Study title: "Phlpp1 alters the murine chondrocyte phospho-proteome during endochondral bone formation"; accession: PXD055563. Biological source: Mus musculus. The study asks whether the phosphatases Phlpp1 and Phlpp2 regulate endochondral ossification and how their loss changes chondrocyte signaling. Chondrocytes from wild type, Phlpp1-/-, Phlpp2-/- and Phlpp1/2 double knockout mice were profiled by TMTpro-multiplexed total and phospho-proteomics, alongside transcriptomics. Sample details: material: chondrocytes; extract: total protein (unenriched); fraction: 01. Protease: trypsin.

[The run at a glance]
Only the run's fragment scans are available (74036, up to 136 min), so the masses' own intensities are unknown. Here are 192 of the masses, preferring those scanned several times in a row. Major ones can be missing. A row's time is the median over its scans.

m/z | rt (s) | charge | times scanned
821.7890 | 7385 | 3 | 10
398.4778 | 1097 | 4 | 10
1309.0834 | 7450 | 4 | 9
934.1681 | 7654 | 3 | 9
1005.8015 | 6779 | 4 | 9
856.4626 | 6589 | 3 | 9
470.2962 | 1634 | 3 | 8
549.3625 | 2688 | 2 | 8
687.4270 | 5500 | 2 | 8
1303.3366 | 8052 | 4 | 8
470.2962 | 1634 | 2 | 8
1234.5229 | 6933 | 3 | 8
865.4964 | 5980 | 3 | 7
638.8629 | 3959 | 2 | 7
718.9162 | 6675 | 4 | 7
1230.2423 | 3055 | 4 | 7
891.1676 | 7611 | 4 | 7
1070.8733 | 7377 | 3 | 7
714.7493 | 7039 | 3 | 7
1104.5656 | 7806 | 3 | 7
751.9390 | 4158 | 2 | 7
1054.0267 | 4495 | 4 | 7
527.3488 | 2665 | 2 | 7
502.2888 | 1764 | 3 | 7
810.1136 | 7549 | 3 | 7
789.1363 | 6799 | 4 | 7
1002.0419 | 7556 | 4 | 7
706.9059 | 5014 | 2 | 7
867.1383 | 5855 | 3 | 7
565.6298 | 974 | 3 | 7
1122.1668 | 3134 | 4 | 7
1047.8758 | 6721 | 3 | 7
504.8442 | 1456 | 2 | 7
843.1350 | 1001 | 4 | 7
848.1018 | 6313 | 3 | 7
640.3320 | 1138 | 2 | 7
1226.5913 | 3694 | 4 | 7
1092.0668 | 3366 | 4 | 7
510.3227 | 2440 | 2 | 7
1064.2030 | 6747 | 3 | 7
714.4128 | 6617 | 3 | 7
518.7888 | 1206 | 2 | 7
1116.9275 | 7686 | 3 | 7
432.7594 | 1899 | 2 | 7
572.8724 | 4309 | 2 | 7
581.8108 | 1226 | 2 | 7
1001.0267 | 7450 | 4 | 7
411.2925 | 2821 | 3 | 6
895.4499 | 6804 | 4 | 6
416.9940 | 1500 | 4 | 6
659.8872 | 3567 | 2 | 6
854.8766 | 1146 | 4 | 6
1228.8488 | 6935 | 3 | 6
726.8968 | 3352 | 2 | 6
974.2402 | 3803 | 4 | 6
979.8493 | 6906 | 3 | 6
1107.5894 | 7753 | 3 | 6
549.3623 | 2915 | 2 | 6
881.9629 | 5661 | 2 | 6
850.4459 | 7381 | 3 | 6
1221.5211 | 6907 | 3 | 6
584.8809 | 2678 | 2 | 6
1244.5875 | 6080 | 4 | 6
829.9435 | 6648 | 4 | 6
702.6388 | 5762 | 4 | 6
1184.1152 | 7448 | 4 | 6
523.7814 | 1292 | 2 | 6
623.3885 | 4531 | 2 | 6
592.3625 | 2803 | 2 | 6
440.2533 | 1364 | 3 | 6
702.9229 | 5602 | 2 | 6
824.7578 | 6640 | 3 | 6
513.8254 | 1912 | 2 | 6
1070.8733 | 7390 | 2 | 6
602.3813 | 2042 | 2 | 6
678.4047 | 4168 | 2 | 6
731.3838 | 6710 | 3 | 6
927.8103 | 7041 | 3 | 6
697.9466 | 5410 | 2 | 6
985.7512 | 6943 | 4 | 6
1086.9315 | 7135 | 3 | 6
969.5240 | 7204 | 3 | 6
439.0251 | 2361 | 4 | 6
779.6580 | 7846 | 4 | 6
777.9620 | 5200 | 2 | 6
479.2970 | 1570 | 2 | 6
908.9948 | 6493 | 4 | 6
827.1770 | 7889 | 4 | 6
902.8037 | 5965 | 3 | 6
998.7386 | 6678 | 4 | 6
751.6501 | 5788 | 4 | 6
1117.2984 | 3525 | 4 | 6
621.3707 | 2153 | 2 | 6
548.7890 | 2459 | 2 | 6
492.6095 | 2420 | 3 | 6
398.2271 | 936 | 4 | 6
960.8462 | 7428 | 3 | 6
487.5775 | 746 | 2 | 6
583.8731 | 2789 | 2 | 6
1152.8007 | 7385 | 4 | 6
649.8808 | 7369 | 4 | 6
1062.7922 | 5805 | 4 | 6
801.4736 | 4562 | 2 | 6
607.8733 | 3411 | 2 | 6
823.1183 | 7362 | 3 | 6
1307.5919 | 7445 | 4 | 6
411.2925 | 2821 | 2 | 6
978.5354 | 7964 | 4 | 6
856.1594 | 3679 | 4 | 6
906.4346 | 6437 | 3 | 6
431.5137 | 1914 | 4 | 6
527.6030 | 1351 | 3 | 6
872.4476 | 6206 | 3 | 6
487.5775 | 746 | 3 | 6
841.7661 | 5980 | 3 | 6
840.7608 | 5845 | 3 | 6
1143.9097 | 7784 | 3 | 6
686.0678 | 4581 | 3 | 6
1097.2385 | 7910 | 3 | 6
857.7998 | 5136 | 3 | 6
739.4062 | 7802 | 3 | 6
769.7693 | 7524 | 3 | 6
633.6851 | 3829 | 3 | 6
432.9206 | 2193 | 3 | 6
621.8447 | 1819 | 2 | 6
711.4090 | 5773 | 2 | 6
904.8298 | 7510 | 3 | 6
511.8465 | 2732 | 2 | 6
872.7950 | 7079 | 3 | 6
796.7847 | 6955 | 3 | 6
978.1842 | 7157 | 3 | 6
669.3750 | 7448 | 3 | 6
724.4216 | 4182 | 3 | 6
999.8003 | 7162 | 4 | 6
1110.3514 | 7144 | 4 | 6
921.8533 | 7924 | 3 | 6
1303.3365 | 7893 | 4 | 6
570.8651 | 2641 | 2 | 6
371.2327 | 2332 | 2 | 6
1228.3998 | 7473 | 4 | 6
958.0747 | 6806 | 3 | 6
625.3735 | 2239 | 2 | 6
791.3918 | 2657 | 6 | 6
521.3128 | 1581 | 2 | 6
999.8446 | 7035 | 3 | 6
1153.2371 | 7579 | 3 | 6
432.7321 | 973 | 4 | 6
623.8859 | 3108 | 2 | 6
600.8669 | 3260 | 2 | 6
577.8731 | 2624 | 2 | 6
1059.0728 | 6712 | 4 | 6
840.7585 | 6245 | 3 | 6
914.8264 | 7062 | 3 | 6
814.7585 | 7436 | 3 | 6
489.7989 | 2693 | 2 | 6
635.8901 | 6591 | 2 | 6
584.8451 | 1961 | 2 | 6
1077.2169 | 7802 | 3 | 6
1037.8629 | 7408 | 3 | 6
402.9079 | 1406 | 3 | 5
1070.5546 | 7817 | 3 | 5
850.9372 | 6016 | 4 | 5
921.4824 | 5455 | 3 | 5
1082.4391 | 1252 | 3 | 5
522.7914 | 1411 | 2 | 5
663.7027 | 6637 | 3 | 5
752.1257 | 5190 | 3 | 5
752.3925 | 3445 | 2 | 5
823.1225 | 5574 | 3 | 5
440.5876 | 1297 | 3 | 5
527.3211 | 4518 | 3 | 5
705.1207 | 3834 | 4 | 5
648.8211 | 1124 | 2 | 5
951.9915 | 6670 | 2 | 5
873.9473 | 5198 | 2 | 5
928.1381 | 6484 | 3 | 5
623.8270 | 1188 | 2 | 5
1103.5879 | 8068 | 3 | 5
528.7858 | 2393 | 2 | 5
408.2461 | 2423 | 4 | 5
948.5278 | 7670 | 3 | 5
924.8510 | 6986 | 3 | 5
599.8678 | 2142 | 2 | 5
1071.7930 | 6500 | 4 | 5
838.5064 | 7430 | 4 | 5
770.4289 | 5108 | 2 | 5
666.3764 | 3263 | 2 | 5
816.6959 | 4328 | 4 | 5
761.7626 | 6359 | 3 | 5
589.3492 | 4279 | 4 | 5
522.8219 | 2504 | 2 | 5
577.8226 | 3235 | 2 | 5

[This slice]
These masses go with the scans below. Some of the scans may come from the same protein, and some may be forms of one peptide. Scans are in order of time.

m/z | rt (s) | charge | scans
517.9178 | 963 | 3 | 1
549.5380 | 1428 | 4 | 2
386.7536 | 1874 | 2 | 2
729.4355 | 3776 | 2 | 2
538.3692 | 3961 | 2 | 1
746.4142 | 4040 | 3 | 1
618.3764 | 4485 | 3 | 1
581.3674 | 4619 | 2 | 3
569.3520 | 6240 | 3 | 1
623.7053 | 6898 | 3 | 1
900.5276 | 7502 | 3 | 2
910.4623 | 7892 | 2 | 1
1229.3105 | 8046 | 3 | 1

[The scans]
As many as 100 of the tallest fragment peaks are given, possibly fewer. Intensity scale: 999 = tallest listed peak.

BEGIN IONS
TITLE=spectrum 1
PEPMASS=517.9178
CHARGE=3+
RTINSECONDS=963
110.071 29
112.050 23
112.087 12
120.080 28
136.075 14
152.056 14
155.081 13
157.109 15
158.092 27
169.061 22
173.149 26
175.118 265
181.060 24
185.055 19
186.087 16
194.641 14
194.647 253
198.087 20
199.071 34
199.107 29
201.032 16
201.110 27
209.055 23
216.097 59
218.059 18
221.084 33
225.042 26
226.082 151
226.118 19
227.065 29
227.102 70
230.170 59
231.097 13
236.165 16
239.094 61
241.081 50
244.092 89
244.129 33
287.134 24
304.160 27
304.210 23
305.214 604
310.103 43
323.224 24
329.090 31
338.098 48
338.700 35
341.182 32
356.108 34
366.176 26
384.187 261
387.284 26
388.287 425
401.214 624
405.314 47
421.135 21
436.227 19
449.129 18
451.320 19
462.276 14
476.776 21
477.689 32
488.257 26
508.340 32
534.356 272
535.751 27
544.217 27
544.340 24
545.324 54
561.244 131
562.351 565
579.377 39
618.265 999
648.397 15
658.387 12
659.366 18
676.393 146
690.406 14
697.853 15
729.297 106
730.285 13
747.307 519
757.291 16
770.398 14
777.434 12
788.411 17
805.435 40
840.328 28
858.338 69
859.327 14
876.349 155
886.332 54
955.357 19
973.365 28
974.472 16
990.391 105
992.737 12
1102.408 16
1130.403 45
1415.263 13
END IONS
Peak labels: {"y1+ +R": 175.118, "y2+ +E": 304.160, "y3+ +P": 401.214, "y3++": 201.110, "y4+ +C(cam)": 561.244, "y5+ +G": 618.265, "y6+ +E": 747.307, "y7+ +E": 876.349, "y8+ +N": 990.391, "b2+ +(tmtpro)-KE": 562.351, "b3+ +N": 676.393, "b3++": 338.700, "b4+ +E": 805.435, "y1-H2O+": 157.109, "y1-NH3+": 158.092, "y2-NH3+": 287.134, "y3-NH3+": 384.187, "y4-NH3+": 544.217, "y6-H2O+": 729.297, "y6-NH3+": 730.285, "y7-H2O+": 858.338, "y7-NH3+": 859.327, "y8-NH3+": 973.365, "y9-NH3+": 1102.408, "b2-H2O+": 544.340, "b2-NH3+": 545.324, "b3-H2O+": 658.387, "b3-NH3+": 659.366, "b4-NH3+": 788.411, "b6-NH3+": 974.472, "a1+": 405.314, "a2+": 534.356, "a3+": 648.397, "internal PE-CO": 199.107, "internal EN-CO": 216.097, "internal GC(cam)": 218.059, "internal EN-H2O": 226.082, "internal PE": 227.102, "internal EN": 244.092, "Imm-R-NH3": 112.087, "intact tag": 305.214}
Sequence: (tmtpro)-KENEEGC(cam)PER
Confidence: tentative, 60%
Alternatives: K(tmtpro)ENEEGC(cam)PER (doubtful, 35%)
Positional isomers that this scan does not fully resolve.
Protein: 17S U2 SnRNP complex component HTATSF1 (Htatsf1, Q8BGC0)

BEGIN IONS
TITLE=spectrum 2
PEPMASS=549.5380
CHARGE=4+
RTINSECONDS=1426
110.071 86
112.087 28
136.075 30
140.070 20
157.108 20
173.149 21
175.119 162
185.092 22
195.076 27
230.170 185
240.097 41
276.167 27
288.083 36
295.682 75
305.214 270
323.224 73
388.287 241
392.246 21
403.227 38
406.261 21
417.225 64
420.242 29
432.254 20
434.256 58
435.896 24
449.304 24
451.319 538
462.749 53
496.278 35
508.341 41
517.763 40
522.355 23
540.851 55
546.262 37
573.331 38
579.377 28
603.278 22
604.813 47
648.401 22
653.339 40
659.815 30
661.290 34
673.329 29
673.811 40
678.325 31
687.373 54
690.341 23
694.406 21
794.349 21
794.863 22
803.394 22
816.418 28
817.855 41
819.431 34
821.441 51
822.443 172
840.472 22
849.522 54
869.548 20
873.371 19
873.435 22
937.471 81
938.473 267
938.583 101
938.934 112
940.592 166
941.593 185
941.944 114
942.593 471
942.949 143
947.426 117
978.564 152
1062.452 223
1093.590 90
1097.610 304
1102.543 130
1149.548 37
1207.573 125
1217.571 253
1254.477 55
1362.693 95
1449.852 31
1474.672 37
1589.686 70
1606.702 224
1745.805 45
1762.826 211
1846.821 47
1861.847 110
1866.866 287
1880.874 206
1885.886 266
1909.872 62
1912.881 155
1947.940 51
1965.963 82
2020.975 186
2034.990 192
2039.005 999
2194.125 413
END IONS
Peak labels: {"y1+ +K(tmtpro)": 451.319, "y4+ +QNR": 849.522, "y5+ +E": 978.564, "y6+ +D": 1093.590, "y7++ +D": 604.813, "y8++ +P": 653.339, "y8+++": 435.896, "y9+ +G": 1362.693, "y11++ +NE": 803.394, "b1+ +(tmtpro)-E": 434.256, "b2++ +R": 295.682, "b4++ +NE": 417.225, "b7+ +GPD": 1102.543, "b8+ +D": 1217.571, "b9++ +E": 673.811, "b10+ +Q": 1474.672, "b11++ +N": 794.863, "b2-NH3+": 573.331, "b3-NH3+": 687.373, "b4-NH3+": 816.418, "b5-NH3+": 873.435, "a1+": 406.261, "Imm-R-NH3": 112.087, "intact tag": 305.214}
Sequence: (tmtpro)-ERNEGPDDEQNRK(tmtpro)
Confidence: confident, 99%
Protein: Palmdelphin (Palmd, Q9JHU2)

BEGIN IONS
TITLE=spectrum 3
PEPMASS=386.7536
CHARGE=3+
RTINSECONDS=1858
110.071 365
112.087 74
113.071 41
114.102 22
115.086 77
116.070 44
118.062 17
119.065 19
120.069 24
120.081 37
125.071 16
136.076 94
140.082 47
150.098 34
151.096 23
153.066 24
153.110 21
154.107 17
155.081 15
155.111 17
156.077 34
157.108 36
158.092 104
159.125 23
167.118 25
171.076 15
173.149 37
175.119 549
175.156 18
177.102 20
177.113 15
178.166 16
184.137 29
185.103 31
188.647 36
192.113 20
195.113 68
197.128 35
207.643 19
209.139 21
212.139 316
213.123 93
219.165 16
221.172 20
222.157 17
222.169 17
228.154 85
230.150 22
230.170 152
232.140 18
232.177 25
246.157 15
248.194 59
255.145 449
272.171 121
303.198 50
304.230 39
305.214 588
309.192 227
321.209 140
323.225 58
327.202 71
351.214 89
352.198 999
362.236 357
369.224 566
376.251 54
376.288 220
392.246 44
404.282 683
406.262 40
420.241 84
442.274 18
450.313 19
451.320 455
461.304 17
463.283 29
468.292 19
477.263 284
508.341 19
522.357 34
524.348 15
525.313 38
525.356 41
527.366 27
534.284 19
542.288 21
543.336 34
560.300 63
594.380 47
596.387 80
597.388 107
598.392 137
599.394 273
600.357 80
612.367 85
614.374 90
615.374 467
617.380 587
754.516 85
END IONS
Peak labels: no ion series assigned
Sequence: unknown

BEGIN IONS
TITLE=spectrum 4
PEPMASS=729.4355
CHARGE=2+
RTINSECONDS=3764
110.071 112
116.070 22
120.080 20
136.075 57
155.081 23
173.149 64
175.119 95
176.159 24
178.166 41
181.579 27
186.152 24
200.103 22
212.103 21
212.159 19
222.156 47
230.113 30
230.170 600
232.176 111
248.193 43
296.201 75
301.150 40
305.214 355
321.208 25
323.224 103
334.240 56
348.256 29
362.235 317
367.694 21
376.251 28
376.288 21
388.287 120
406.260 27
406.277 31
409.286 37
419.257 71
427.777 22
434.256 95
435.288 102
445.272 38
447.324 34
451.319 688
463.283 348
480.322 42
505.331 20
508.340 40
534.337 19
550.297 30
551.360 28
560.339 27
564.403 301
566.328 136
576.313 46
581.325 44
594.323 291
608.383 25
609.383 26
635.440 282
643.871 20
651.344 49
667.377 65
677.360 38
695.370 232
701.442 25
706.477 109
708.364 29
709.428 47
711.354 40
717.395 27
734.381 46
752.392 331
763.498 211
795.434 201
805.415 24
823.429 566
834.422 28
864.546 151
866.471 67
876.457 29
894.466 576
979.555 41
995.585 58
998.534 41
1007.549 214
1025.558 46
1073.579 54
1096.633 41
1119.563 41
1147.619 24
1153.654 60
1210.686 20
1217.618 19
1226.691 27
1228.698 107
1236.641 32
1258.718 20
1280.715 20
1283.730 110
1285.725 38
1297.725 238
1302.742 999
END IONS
Peak labels: {"y1+ +K(tmtpro)": 451.319, "y2+ +L": 564.403, "y3+ +A": 635.440, "y4+ +A": 706.477, "y5+ +G": 763.498, "y6+ +T": 864.546, "y7+ +M": 995.585, "y8+ +T": 1096.633, "b1+ +(tmtpro)-G": 362.235, "b2+ +T": 463.283, "b3+ +M": 594.323, "b4+ +T": 695.370, "b5+ +G": 752.392, "b6+ +A": 823.429, "b7+ +A": 894.466, "b8+ +L": 1007.549, "b2-H2O+": 445.272, "b3-H2O+": 576.313, "b4-H2O+": 677.360, "b5-H2O+": 734.381, "b6-H2O+": 805.415, "b7-H2O+": 876.457, "a1+": 334.240, "a2+": 435.288, "a3+": 566.328, "a4+": 667.377, "a6+": 795.434, "a7+": 866.471, "a8+": 979.555, "internal GAA": 200.103, "internal TGA-H2O": 212.103, "internal TGA": 230.113, "internal TGAA": 301.150, "intact tag": 305.214}
Sequence: (tmtpro)-GTMTGAALK(tmtpro)
Confidence: confident, 99%
Protein: Matrilin-1 (Matn1, P51942)

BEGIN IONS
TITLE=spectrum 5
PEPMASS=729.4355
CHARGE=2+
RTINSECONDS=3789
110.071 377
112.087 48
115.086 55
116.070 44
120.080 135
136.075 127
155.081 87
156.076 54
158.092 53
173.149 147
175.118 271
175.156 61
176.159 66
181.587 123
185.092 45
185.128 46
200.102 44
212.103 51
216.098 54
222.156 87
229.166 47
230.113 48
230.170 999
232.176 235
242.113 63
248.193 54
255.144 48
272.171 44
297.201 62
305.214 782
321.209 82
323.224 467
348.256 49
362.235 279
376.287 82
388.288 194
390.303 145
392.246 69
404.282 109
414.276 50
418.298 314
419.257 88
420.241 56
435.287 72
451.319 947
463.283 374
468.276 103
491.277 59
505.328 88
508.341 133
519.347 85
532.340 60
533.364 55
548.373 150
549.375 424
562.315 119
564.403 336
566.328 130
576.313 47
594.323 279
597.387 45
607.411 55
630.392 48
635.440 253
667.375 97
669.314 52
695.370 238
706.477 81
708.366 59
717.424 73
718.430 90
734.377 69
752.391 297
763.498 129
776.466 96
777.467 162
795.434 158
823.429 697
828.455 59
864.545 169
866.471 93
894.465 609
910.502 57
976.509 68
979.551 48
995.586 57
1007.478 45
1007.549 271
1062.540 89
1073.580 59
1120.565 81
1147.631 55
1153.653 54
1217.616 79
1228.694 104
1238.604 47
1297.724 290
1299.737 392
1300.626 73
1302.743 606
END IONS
Same precursor as scan 4 and at about the same time. Recurring here: scan 4's b8+, y1+, y2+, y3+, y4+, y5+, y6+ and y7+.
Peak labels: {"y1+ +K(tmtpro)": 451.319, "y2+ +L": 564.403, "y3+ +A": 635.440, "y4+ +A": 706.477, "y5+ +G": 763.498, "y6+ +T": 864.545, "y7+ +M": 995.586, "b1+ +(tmtpro)-G": 362.235, "b2+ +T": 463.283, "b3+ +M": 594.323, "b4+ +T": 695.370, "b5+ +G": 752.391, "b6+ +A": 823.429, "b7+ +A": 894.465, "b8+ +L": 1007.549, "b3-H2O+": 576.313, "b5-H2O+": 734.377, "a2+": 435.287, "a3+": 566.328, "a4+": 667.375, "a6+": 795.434, "a7+": 866.471, "a8+": 979.551, "internal GAA": 200.102, "internal TGA-H2O": 212.103, "internal TGA": 230.113, "intact tag": 305.214}
Sequence: (tmtpro)-GTMTGAALK(tmtpro)
Confidence: confident, 99%
Protein: Matrilin-1 (Matn1, P51942)

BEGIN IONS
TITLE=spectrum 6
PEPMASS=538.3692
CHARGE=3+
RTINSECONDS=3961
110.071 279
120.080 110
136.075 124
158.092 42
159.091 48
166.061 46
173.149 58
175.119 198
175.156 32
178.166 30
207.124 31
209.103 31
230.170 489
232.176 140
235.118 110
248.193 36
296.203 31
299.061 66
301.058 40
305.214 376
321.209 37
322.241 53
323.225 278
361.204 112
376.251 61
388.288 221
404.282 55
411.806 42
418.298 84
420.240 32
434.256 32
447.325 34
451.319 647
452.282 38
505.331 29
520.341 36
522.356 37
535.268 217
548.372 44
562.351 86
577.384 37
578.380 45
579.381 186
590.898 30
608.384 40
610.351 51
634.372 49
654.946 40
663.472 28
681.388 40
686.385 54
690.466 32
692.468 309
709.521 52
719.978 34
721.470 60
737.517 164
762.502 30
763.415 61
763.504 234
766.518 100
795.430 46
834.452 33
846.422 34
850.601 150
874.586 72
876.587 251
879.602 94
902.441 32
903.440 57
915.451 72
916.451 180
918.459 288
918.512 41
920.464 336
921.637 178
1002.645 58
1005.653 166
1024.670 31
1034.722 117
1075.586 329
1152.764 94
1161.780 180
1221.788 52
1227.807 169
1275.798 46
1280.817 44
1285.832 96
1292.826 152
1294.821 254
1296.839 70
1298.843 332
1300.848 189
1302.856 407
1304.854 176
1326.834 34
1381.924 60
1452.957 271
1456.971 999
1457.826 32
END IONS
Peak labels: {"y1+ +K(tmtpro)": 451.319, "y2+ +A": 522.356, "y3+ +G": 579.381, "y4+ +L": 692.468, "b1+ +(tmtpro)-A": 376.251, "b3+ +LK(tmtpro)": 921.637, "b4+ +L": 1034.722, "y2-NH3+": 505.331, "y3-NH3+": 562.351, "intact tag": 305.214}
Sequence: (tmtpro)-ALK(tmtpro)LGAK(tmtpro)
Confidence: fairly confident, 90%
Protein: Coatomer subunit delta (Arcn1, Q5XJY5) (or a close relative)

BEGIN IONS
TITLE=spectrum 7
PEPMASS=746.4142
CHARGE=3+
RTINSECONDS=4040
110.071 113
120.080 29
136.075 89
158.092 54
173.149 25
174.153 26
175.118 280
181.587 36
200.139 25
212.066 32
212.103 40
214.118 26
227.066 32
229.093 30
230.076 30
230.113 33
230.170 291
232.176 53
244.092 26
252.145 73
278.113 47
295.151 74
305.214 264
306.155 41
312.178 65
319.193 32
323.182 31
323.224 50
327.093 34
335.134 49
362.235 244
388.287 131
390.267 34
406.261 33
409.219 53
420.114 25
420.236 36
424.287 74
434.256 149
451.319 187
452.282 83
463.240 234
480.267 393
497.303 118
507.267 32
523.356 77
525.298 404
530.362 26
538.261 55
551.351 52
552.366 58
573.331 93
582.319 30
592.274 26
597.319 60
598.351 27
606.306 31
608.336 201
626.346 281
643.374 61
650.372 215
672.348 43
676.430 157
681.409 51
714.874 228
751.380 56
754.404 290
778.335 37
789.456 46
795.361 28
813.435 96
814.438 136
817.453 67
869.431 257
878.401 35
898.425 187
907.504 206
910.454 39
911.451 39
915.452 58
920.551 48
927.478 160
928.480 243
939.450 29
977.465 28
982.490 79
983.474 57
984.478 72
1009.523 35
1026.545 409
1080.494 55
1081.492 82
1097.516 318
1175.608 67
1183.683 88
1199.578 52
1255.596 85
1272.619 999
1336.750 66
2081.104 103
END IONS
Peak labels: {"y1+ +K(tmtpro)": 451.319, "y2+ +T": 552.366, "y3+ +E": 681.409, "y5+ +PE": 907.504, "b1+ +(tmtpro)-E": 434.256, "b2+ +Y": 597.319, "b4+ +WD": 898.425, "a1+": 406.261, "Imm-Y": 136.075, "intact tag": 305.214}
Sequence: (tmtpro)-EYWDK(tmtpro)PEETK(tmtpro)
Confidence: fairly confident, 90%
Protein: Malonate--CoA ligase ACSF3, mitochondrial (Acsf3, Q3URE1)
Probably co-isolated: (tmtpro)-GYTQDNNIVNYGIPAHR (3+), giving y1+ 175.118, y2+ 312.178, y4+ 480.267, b2+ 525.298, b3+ 626.346, y6+ 650.372, b4+ 754.404, y7+ 813.435, b5+ 869.431, y8+ 927.478, b6+ 983.474, y9+ 1026.545, b7+ 1097.516

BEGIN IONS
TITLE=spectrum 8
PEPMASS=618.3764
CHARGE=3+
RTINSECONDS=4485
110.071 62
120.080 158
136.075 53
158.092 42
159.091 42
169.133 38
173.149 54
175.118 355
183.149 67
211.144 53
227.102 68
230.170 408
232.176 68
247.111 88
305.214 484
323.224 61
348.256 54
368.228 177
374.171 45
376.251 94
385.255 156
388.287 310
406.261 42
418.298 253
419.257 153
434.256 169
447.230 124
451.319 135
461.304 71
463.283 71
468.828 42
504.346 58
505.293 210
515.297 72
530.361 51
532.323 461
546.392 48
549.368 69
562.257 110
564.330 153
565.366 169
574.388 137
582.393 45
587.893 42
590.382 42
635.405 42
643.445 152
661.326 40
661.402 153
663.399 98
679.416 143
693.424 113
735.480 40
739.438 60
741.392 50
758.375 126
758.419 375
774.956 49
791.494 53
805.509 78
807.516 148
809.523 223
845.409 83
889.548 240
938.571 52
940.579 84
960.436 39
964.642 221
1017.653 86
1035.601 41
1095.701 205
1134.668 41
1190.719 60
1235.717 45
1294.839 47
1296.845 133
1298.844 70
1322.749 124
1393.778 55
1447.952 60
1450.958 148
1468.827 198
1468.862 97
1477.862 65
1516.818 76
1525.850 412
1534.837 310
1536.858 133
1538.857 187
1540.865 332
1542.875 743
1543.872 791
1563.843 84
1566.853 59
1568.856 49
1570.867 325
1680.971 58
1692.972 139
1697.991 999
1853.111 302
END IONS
Peak labels: {"y1+ +R": 175.118, "y3+ +PL": 385.255, "y4+ +F": 532.323, "y6+ +PE": 758.419, "y7+ +K(tmtpro)": 1190.719, "y10+ +STV": 1477.862, "y10++": 739.438, "b1+ +(tmtpro)-A": 376.251, "b2+ +S": 463.283, "b3+ +T": 564.330, "b4+ +V": 663.399, "b5+ +K(tmtpro)": 1095.701, "b7++ +PE": 661.402, "b8+ +F": 1468.862, "y1-NH3+": 158.092, "y3-NH3+": 368.228, "y4-NH3+": 515.297, "y6-NH3+": 741.392, "b9-NH3++": 774.956, "a1+": 348.256, "a4+": 635.405, "parent+": 1853.111, "internal PEF": 374.171, "Imm-F": 120.080, "intact tag": 305.214}
Sequence: (tmtpro)-ASTVK(tmtpro)PEFPLR
Confidence: confident, 99%
Protein: Matrilin-1 (Matn1, P51942)

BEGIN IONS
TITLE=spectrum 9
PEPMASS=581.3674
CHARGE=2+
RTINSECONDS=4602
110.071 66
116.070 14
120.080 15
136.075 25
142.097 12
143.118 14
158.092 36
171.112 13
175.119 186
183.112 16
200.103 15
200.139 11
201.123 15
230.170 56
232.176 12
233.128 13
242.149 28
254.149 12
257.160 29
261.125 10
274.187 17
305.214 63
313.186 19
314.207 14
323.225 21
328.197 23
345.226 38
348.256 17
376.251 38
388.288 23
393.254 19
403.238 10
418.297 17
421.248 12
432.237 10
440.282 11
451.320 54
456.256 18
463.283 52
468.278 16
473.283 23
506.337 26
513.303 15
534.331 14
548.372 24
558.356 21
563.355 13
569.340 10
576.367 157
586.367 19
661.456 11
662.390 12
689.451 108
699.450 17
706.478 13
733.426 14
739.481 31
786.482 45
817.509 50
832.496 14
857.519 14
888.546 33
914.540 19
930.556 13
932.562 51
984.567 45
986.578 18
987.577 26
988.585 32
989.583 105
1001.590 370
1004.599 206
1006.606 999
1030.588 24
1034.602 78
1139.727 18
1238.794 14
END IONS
Peak labels: {"y1+ +R": 175.119, "y2+ +V": 274.187, "y3+ +A": 345.226, "y4+ +Q": 473.283, "y5+ +L": 586.367, "y6+ +L": 699.450, "y7+ +S": 786.482, "b1+ +(tmtpro)-A": 376.251, "b2+ +S": 463.283, "b3+ +L": 576.367, "b4+ +L": 689.451, "b5+ +Q": 817.509, "b6+ +A": 888.546, "y1-NH3+": 158.092, "y2-NH3+": 257.160, "y3-NH3+": 328.197, "y4-NH3+": 456.256, "y5-NH3+": 569.340, "b3-H2O+": 558.356, "a1+": 348.256, "a3+": 548.372, "a4+": 661.456, "internal LQA": 313.186, "internal SLL": 314.207, "intact tag": 305.214}
Sequence: (tmtpro)-ASLLQAVR
Confidence: confident, 99%
Protein: Matrilin-1 (Matn1, P51942)

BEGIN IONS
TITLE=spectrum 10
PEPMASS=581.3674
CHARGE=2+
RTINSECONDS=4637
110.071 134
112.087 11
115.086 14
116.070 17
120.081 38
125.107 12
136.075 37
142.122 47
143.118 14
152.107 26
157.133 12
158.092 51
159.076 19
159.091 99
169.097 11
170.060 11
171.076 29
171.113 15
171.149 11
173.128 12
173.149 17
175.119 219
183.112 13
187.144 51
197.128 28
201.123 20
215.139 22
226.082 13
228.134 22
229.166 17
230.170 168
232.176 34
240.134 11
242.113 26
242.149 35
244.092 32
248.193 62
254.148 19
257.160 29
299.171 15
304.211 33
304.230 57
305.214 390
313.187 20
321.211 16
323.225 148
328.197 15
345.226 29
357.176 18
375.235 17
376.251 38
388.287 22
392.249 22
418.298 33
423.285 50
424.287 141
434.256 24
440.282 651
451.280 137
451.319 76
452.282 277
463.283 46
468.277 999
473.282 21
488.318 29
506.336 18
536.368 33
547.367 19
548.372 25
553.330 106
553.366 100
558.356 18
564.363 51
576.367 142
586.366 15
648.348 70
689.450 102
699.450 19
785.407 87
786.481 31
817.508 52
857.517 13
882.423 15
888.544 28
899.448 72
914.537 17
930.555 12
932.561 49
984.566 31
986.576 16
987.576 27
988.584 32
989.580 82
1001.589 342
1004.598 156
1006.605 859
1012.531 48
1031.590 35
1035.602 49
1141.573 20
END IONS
Same precursor as scan 9. The peaks in common include that scan's b5+, b6+, y1+, y3+, y4+, y5+, y6+ and y7+.
Peak labels: {"y1+ +R": 175.119, "y3+ +AV": 345.226, "y4+ +Q": 473.282, "y5+ +L": 586.366, "y6+ +L": 699.450, "y7+ +S": 786.481, "b1+ +(tmtpro)-A": 376.251, "b2+ +S": 463.283, "b3+ +L": 576.367, "b4+ +L": 689.450, "b5+ +Q": 817.508, "b6+ +A": 888.544, "y1-NH3+": 158.092, "y2-NH3+": 257.160, "y3-NH3+": 328.197, "b3-H2O+": 558.356, "a3+": 548.372, "Imm-R-NH3": 112.087, "intact tag": 305.214}
Sequence: (tmtpro)-ASLLQAVR
Confidence: fairly confident, 90%
Protein: Matrilin-1 (Matn1, P51942)

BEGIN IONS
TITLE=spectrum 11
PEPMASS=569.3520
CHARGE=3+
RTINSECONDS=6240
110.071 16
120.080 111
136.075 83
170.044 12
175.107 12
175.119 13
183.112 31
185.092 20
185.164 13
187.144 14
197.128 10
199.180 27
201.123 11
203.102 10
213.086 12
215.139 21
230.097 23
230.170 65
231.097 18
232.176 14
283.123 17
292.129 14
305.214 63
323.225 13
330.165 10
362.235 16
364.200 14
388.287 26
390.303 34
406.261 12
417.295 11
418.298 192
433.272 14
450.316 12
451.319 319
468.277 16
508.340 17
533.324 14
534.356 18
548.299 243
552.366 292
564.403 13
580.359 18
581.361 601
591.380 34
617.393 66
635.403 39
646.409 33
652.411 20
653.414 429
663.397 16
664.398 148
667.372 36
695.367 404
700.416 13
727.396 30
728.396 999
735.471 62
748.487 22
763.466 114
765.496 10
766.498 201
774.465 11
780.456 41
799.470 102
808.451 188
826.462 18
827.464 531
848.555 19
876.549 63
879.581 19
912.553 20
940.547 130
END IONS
Peak labels: {"y1+ +K(tmtpro)": 451.319, "y2+ +T": 552.366, "y3+ +T": 653.414, "y4+ +I": 766.498, "y5+ +L": 879.581, "b1+ +(tmtpro)-L": 418.298, "b2+ +Y": 581.361, "b3+ +M(ox)": 728.396, "b4+ +V": 827.464, "b5+ +L": 940.547, "y2-H2O+": 534.356, "y3-H2O+": 635.403, "y4-H2O+": 748.487, "b3-CH4SO+": 664.398, "b4-CH4SO+": 763.466, "b5-CH4SO+": 876.549, "a1+": 390.303, "a4+": 799.470, "a5+": 912.553, "internal TT-CO": 175.107, "internal TT-H2O": 185.092, "internal IT-CO": 187.144, "internal IT-H2O": 197.128, "internal TT": 203.102, "internal IT": 215.139, "Imm-Y": 136.075, "intact tag": 305.214}
Sequence: (tmtpro)-LYM(ox)VLITTK(tmtpro)
Confidence: confident, 99%
Protein: Coatomer subunit delta (Arcn1, Q5XJY5)

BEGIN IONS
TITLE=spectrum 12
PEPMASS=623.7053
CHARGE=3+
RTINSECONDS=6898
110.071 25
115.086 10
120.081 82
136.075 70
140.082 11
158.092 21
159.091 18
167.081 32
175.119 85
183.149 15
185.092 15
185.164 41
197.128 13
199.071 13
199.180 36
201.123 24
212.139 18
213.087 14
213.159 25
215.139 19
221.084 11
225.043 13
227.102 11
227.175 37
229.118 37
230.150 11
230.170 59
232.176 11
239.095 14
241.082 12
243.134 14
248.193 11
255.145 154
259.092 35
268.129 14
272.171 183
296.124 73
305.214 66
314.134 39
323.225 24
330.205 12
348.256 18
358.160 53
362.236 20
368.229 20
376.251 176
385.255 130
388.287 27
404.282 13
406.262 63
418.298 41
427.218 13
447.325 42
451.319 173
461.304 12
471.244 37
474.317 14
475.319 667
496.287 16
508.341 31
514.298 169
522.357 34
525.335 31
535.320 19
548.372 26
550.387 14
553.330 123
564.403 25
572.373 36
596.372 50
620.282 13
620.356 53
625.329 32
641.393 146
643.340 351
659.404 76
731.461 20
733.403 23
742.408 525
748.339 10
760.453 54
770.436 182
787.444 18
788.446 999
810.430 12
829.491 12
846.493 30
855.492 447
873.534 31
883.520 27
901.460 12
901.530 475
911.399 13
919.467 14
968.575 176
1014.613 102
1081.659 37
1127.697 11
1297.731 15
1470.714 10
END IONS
Peak labels: {"y1+ +R": 175.119, "y2+ +P": 272.171, "y3+ +I": 385.255, "y4+ +E": 514.298, "y5+ +E": 643.340, "y6+ +V": 742.408, "y7+ +L": 855.492, "y8+ +L": 968.575, "y9+ +L": 1081.659, "y11+ +SE": 1297.731, "b1+ +(tmtpro)-A": 376.251, "b2+ +V": 475.319, "b3+ +P": 572.373, "b4+ +S": 659.404, "b5+ +E": 788.446, "b6+ +L": 901.530, "b7+ +L": 1014.613, "b8+ +L": 1127.697, "y1-NH3+": 158.092, "y2-NH3+": 255.145, "y3-NH3+": 368.229, "y4-H2O+": 496.287, "y5-H2O+": 625.329, "b4-H2O+": 641.393, "b5-H2O+": 770.436, "b6-H2O+": 883.520, "a1+": 348.256, "a2+": 447.325, "a5+": 760.453, "a6+": 873.534, "internal PS-H2O": 167.081, "internal PS": 185.092, "internal LV-CO": 185.164, "internal VP": 197.128, "internal LL-CO": 199.180, "internal VE-CO": 201.123, "internal LV": 213.159, "internal EL-CO": 215.139, "internal LL": 227.175, "internal VE": 229.118, "internal EE-H2O": 241.082, "internal EL": 243.134, "internal EE": 259.092, "internal PSE-H2O": 296.124, "internal PSE": 314.134, "internal VEE": 358.160, "internal PSEL": 427.218, "internal LVEE": 471.244, "intact tag": 305.214}
Sequence: (tmtpro)-AVPSELLLVEEIPR
Confidence: confident, 99%
Protein: Malonate--CoA ligase ACSF3, mitochondrial (Acsf3, Q3URE1)

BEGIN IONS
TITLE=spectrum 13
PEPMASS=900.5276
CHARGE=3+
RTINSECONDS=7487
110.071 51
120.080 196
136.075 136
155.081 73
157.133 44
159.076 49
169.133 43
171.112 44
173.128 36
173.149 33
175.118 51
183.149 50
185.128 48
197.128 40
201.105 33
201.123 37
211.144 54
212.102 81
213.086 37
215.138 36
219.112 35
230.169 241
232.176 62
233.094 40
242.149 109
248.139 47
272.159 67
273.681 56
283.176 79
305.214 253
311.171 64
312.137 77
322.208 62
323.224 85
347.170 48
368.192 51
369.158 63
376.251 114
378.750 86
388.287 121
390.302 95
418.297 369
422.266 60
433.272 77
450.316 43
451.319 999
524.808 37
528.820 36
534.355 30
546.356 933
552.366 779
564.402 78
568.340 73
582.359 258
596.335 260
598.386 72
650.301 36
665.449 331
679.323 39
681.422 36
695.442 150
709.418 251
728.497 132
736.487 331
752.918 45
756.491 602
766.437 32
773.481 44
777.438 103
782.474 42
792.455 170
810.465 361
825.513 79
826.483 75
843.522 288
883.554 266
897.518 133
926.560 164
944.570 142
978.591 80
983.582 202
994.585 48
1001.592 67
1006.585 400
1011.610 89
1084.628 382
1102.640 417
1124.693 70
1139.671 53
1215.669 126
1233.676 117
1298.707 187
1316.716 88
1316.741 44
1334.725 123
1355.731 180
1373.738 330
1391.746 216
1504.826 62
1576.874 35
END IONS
Peak labels: {"y1+ +K(tmtpro)": 451.319, "y2+ +T": 552.366, "y3+ +I": 665.449, "y4+ +A": 736.487, "y5+ +F": 883.554, "y6+ +Q": 1011.610, "y7+ +L": 1124.693, "b1+ +(tmtpro)-I": 418.297, "b2+ +Q": 546.356, "b4+ +PL": 756.491, "b5+ +S": 843.522, "b6+ +T": 944.570, "b7+ +G": 1001.592, "b8+ +T": 1102.640, "b9+ +M": 1233.676, "b10+ +T": 1334.725, "b11+ +G": 1391.746, "b12+ +L": 1504.826, "y2-H2O+": 534.355, "y5-H2O++": 433.272, "y6-NH3+": 994.585, "b5-H2O+": 825.513, "b6-H2O+": 926.560, "b7-H2O+": 983.582, "b8-H2O+": 1084.628, "b9-H2O+": 1215.669, "b10-H2O+": 1316.716, "b11-H2O+": 1373.738, "a1+": 390.302, "a4+": 728.497, "internal LA-CO": 157.133, "internal TG": 159.076, "internal GL": 171.112, "internal LS-CO": 173.128, "internal PL-CO": 183.149, "internal LA": 185.128, "internal IT-H2O": 197.128, "internal LS": 201.123, "internal PL": 211.144, "internal IT": 215.138, "internal FA": 219.112, "internal TM": 233.094, "internal LQ": 242.149, "internal TGL": 272.159, "internal QFA": 347.170, "Imm-F": 120.080, "intact tag": 305.214}
Sequence: (tmtpro)-IQPLSTGTMTGLALQFAITK(tmtpro)
Confidence: confident, 99%
Protein: Matrilin-1 (Matn1, P51942)

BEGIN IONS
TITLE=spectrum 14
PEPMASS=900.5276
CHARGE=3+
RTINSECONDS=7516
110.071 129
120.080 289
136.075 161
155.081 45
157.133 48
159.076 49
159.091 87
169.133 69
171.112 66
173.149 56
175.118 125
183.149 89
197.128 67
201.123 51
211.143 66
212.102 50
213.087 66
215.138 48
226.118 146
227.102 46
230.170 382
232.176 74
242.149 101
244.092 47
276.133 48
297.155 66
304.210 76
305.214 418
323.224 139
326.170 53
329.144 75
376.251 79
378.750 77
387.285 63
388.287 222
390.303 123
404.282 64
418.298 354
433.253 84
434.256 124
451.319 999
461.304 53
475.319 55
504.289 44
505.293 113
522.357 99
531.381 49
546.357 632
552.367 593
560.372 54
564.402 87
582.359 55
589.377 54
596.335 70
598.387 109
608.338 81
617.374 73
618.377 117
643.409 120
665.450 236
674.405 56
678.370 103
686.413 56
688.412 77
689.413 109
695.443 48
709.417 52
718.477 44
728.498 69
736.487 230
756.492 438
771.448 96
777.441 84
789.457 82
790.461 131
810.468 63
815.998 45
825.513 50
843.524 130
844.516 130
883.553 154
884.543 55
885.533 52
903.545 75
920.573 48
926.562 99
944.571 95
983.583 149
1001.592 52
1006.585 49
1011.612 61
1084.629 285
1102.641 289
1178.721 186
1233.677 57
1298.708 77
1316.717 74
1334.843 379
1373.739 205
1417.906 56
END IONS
The same precursor as scan 13 and at about the same time. The peaks in common include scan 13's b8+, b9+, y1+, y2+, y3+, y4+, y5+ and y6+.
Peak labels: {"y1+ +K(tmtpro)": 451.319, "y2+ +T": 552.367, "y3+ +I": 665.450, "y4+ +A": 736.487, "y5+ +F": 883.553, "y6+ +Q": 1011.612, "b1+ +(tmtpro)-I": 418.298, "b2+ +Q": 546.357, "b3+ +P": 643.409, "b4+ +L": 756.492, "b5+ +S": 843.524, "b6+ +T": 944.571, "b7+ +G": 1001.592, "b8+ +T": 1102.641, "b9+ +M": 1233.677, "y4-H2O+": 718.477, "y12-H2O++": 790.461, "b5-H2O+": 825.513, "b6-H2O+": 926.562, "b7-H2O+": 983.583, "b8-H2O+": 1084.629, "b10-H2O+": 1316.717, "b11-H2O+": 1373.739, "a1+": 390.303, "a4+": 728.498, "internal TG": 159.076, "internal GL": 171.112, "internal PL-CO": 183.149, "internal IT-H2O": 197.128, "internal LS": 201.123, "internal PL": 211.143, "internal IT": 215.138, "internal QP": 226.118, "internal LQ": 242.149, "internal QF": 276.133, "Imm-F": 120.080, "intact tag": 305.214}
Sequence: (tmtpro)-IQPLSTGTMTGLALQFAITK(tmtpro)
Confidence: confident, 99%
Protein: Matrilin-1 (Matn1, P51942)

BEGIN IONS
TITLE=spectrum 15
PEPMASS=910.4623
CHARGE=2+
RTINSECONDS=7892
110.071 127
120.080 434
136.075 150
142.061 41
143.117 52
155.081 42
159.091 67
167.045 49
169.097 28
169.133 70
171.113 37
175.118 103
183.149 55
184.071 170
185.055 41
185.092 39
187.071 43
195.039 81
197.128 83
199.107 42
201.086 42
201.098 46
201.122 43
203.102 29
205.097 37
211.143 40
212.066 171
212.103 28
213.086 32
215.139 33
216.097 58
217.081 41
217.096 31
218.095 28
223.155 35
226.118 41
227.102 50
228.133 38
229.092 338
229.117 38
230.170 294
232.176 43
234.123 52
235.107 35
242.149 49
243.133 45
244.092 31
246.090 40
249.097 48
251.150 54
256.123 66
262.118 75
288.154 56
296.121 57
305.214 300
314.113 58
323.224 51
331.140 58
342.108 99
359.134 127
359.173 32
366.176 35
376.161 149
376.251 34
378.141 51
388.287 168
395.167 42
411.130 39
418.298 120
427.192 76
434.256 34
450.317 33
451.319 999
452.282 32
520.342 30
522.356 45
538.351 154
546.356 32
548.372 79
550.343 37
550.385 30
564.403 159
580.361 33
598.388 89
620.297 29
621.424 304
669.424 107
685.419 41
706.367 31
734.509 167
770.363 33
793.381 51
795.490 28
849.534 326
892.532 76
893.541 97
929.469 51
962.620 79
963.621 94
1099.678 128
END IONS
Peak labels: no ion series assigned
Sequence: no reliable match

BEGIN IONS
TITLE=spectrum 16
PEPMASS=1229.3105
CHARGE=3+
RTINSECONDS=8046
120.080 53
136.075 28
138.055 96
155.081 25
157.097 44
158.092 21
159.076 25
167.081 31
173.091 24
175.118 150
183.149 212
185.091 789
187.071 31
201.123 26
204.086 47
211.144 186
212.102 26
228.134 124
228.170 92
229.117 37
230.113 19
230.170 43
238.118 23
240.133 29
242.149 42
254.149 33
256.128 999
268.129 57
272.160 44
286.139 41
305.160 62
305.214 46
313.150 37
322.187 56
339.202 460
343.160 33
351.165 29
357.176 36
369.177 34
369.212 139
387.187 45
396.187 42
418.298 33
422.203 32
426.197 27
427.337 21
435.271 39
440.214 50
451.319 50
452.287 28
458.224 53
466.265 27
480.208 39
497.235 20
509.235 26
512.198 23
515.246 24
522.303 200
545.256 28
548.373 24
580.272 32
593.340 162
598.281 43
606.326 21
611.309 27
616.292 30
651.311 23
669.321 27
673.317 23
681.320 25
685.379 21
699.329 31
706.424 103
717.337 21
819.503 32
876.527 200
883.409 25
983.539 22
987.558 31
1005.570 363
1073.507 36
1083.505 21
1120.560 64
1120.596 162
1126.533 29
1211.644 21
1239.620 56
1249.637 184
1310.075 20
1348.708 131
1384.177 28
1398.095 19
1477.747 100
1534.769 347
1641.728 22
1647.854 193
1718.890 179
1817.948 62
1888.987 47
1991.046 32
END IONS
Peak labels: {"y1+ +R": 175.118, "y2+ +F": 322.187, "y3+ +L": 435.271, "y4+ +S": 522.303, "y5+ +A": 593.340, "y6+ +L": 706.424, "y7+ +L": 819.503, "y8+ +G": 876.527, "y9+ +E": 1005.570, "y10+ +D": 1120.596, "y11+ +E": 1249.637, "y12+ +V": 1348.708, "y13+ +E": 1477.747, "y14+ +G": 1534.769, "y15+ +L": 1647.854, "y16+ +A": 1718.890, "y17+ +V": 1817.948, "y18+ +A": 1888.987, "b2+ +(ac)-AA": 185.091, "b3+ +A": 256.128, "b4+ +L": 369.212, "b5+ +P": 466.265, "y1-NH3+": 158.092, "y2-NH3+": 305.160, "y9-H2O+": 987.558, "b2-H2O+": 167.081, "b3-H2O+": 238.118, "a2+": 157.097, "a3+": 228.134, "internal TA-H2O": 155.081, "internal AS": 159.076, "internal TA": 173.091, "internal LP-CO": 183.149, "internal GE": 187.071, "internal SL": 201.123, "internal LP": 211.144, "internal ASA-H2O": 212.102, "internal EV": 229.117, "internal ASA": 230.113, "internal LQ": 242.149, "internal TAV-H2O": 254.149, "internal PST-H2O": 268.129, "internal TAV": 272.160, "internal PST": 286.139, "internal QPS": 313.150, "internal PLQ": 339.202, "internal PSTT": 387.187, "internal LPLQ": 452.287, "internal PSTTA": 458.224, "internal PSTTAS": 545.256, "Imm-F": 120.080}
Sequence: (ac)-AAALPLQPSTTASATTTATAVALGEVEDEGLLASLFR
Confidence: confident, 99%
Protein: Conserved oligomeric Golgi complex subunit 8 (Cog8, Q9JJA2)

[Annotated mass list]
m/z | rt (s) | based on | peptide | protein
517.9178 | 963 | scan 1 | (tmtpro)-KENEEGC(cam)PER (site uncertain) | Htatsf1
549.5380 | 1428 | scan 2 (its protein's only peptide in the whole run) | (tmtpro)-ERNEGPDDEQNRK(tmtpro) | Palmd (rests on one peptide)
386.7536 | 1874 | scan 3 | unlabelled | -
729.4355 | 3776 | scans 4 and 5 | (tmtpro)-GTMTGAALK(tmtpro) | Matn1
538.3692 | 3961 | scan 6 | (tmtpro)-ALK(tmtpro)LGAK(tmtpro) | Arcn1 (or a close relative)
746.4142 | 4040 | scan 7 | (tmtpro)-EYWDK(tmtpro)PEETK(tmtpro) | Acsf3
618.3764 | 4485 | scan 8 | (tmtpro)-ASTVK(tmtpro)PEFPLR | Matn1
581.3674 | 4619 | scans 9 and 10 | (tmtpro)-ASLLQAVR | Matn1
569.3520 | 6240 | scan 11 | (tmtpro)-LYM(ox)VLITTK(tmtpro) | Arcn1
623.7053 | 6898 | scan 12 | (tmtpro)-AVPSELLLVEEIPR | Acsf3
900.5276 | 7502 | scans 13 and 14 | (tmtpro)-IQPLSTGTMTGLALQFAITK(tmtpro) | Matn1
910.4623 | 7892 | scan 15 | unlabelled | -
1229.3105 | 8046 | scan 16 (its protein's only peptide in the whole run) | (ac)-AAALPLQPSTTASATTTATAVALGEVEDEGLLASLFR | Cog8 (rests on one peptide)

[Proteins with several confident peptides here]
- Scans 4, 5, 8, 9, 10, 13 and 14: 4 peptides of Matrilin-1 (Matn1, P51942). These scans cover residues 90-100, 106-113, 115-134 and 355-363 of its 500 residues.
- Scans 6 and 11: 2 peptides of Coatomer subunit delta (Arcn1, Q5XJY5). These scans cover residues 64-72 and 225-231 of its 511 residues. 1 of the peptides could also come from a close relative.
- Scans 7 and 12: 2 peptides of Malonate--CoA ligase ACSF3, mitochondrial (Acsf3, Q3URE1). These scans cover residues 433-442 and 543-556 of its 583 residues.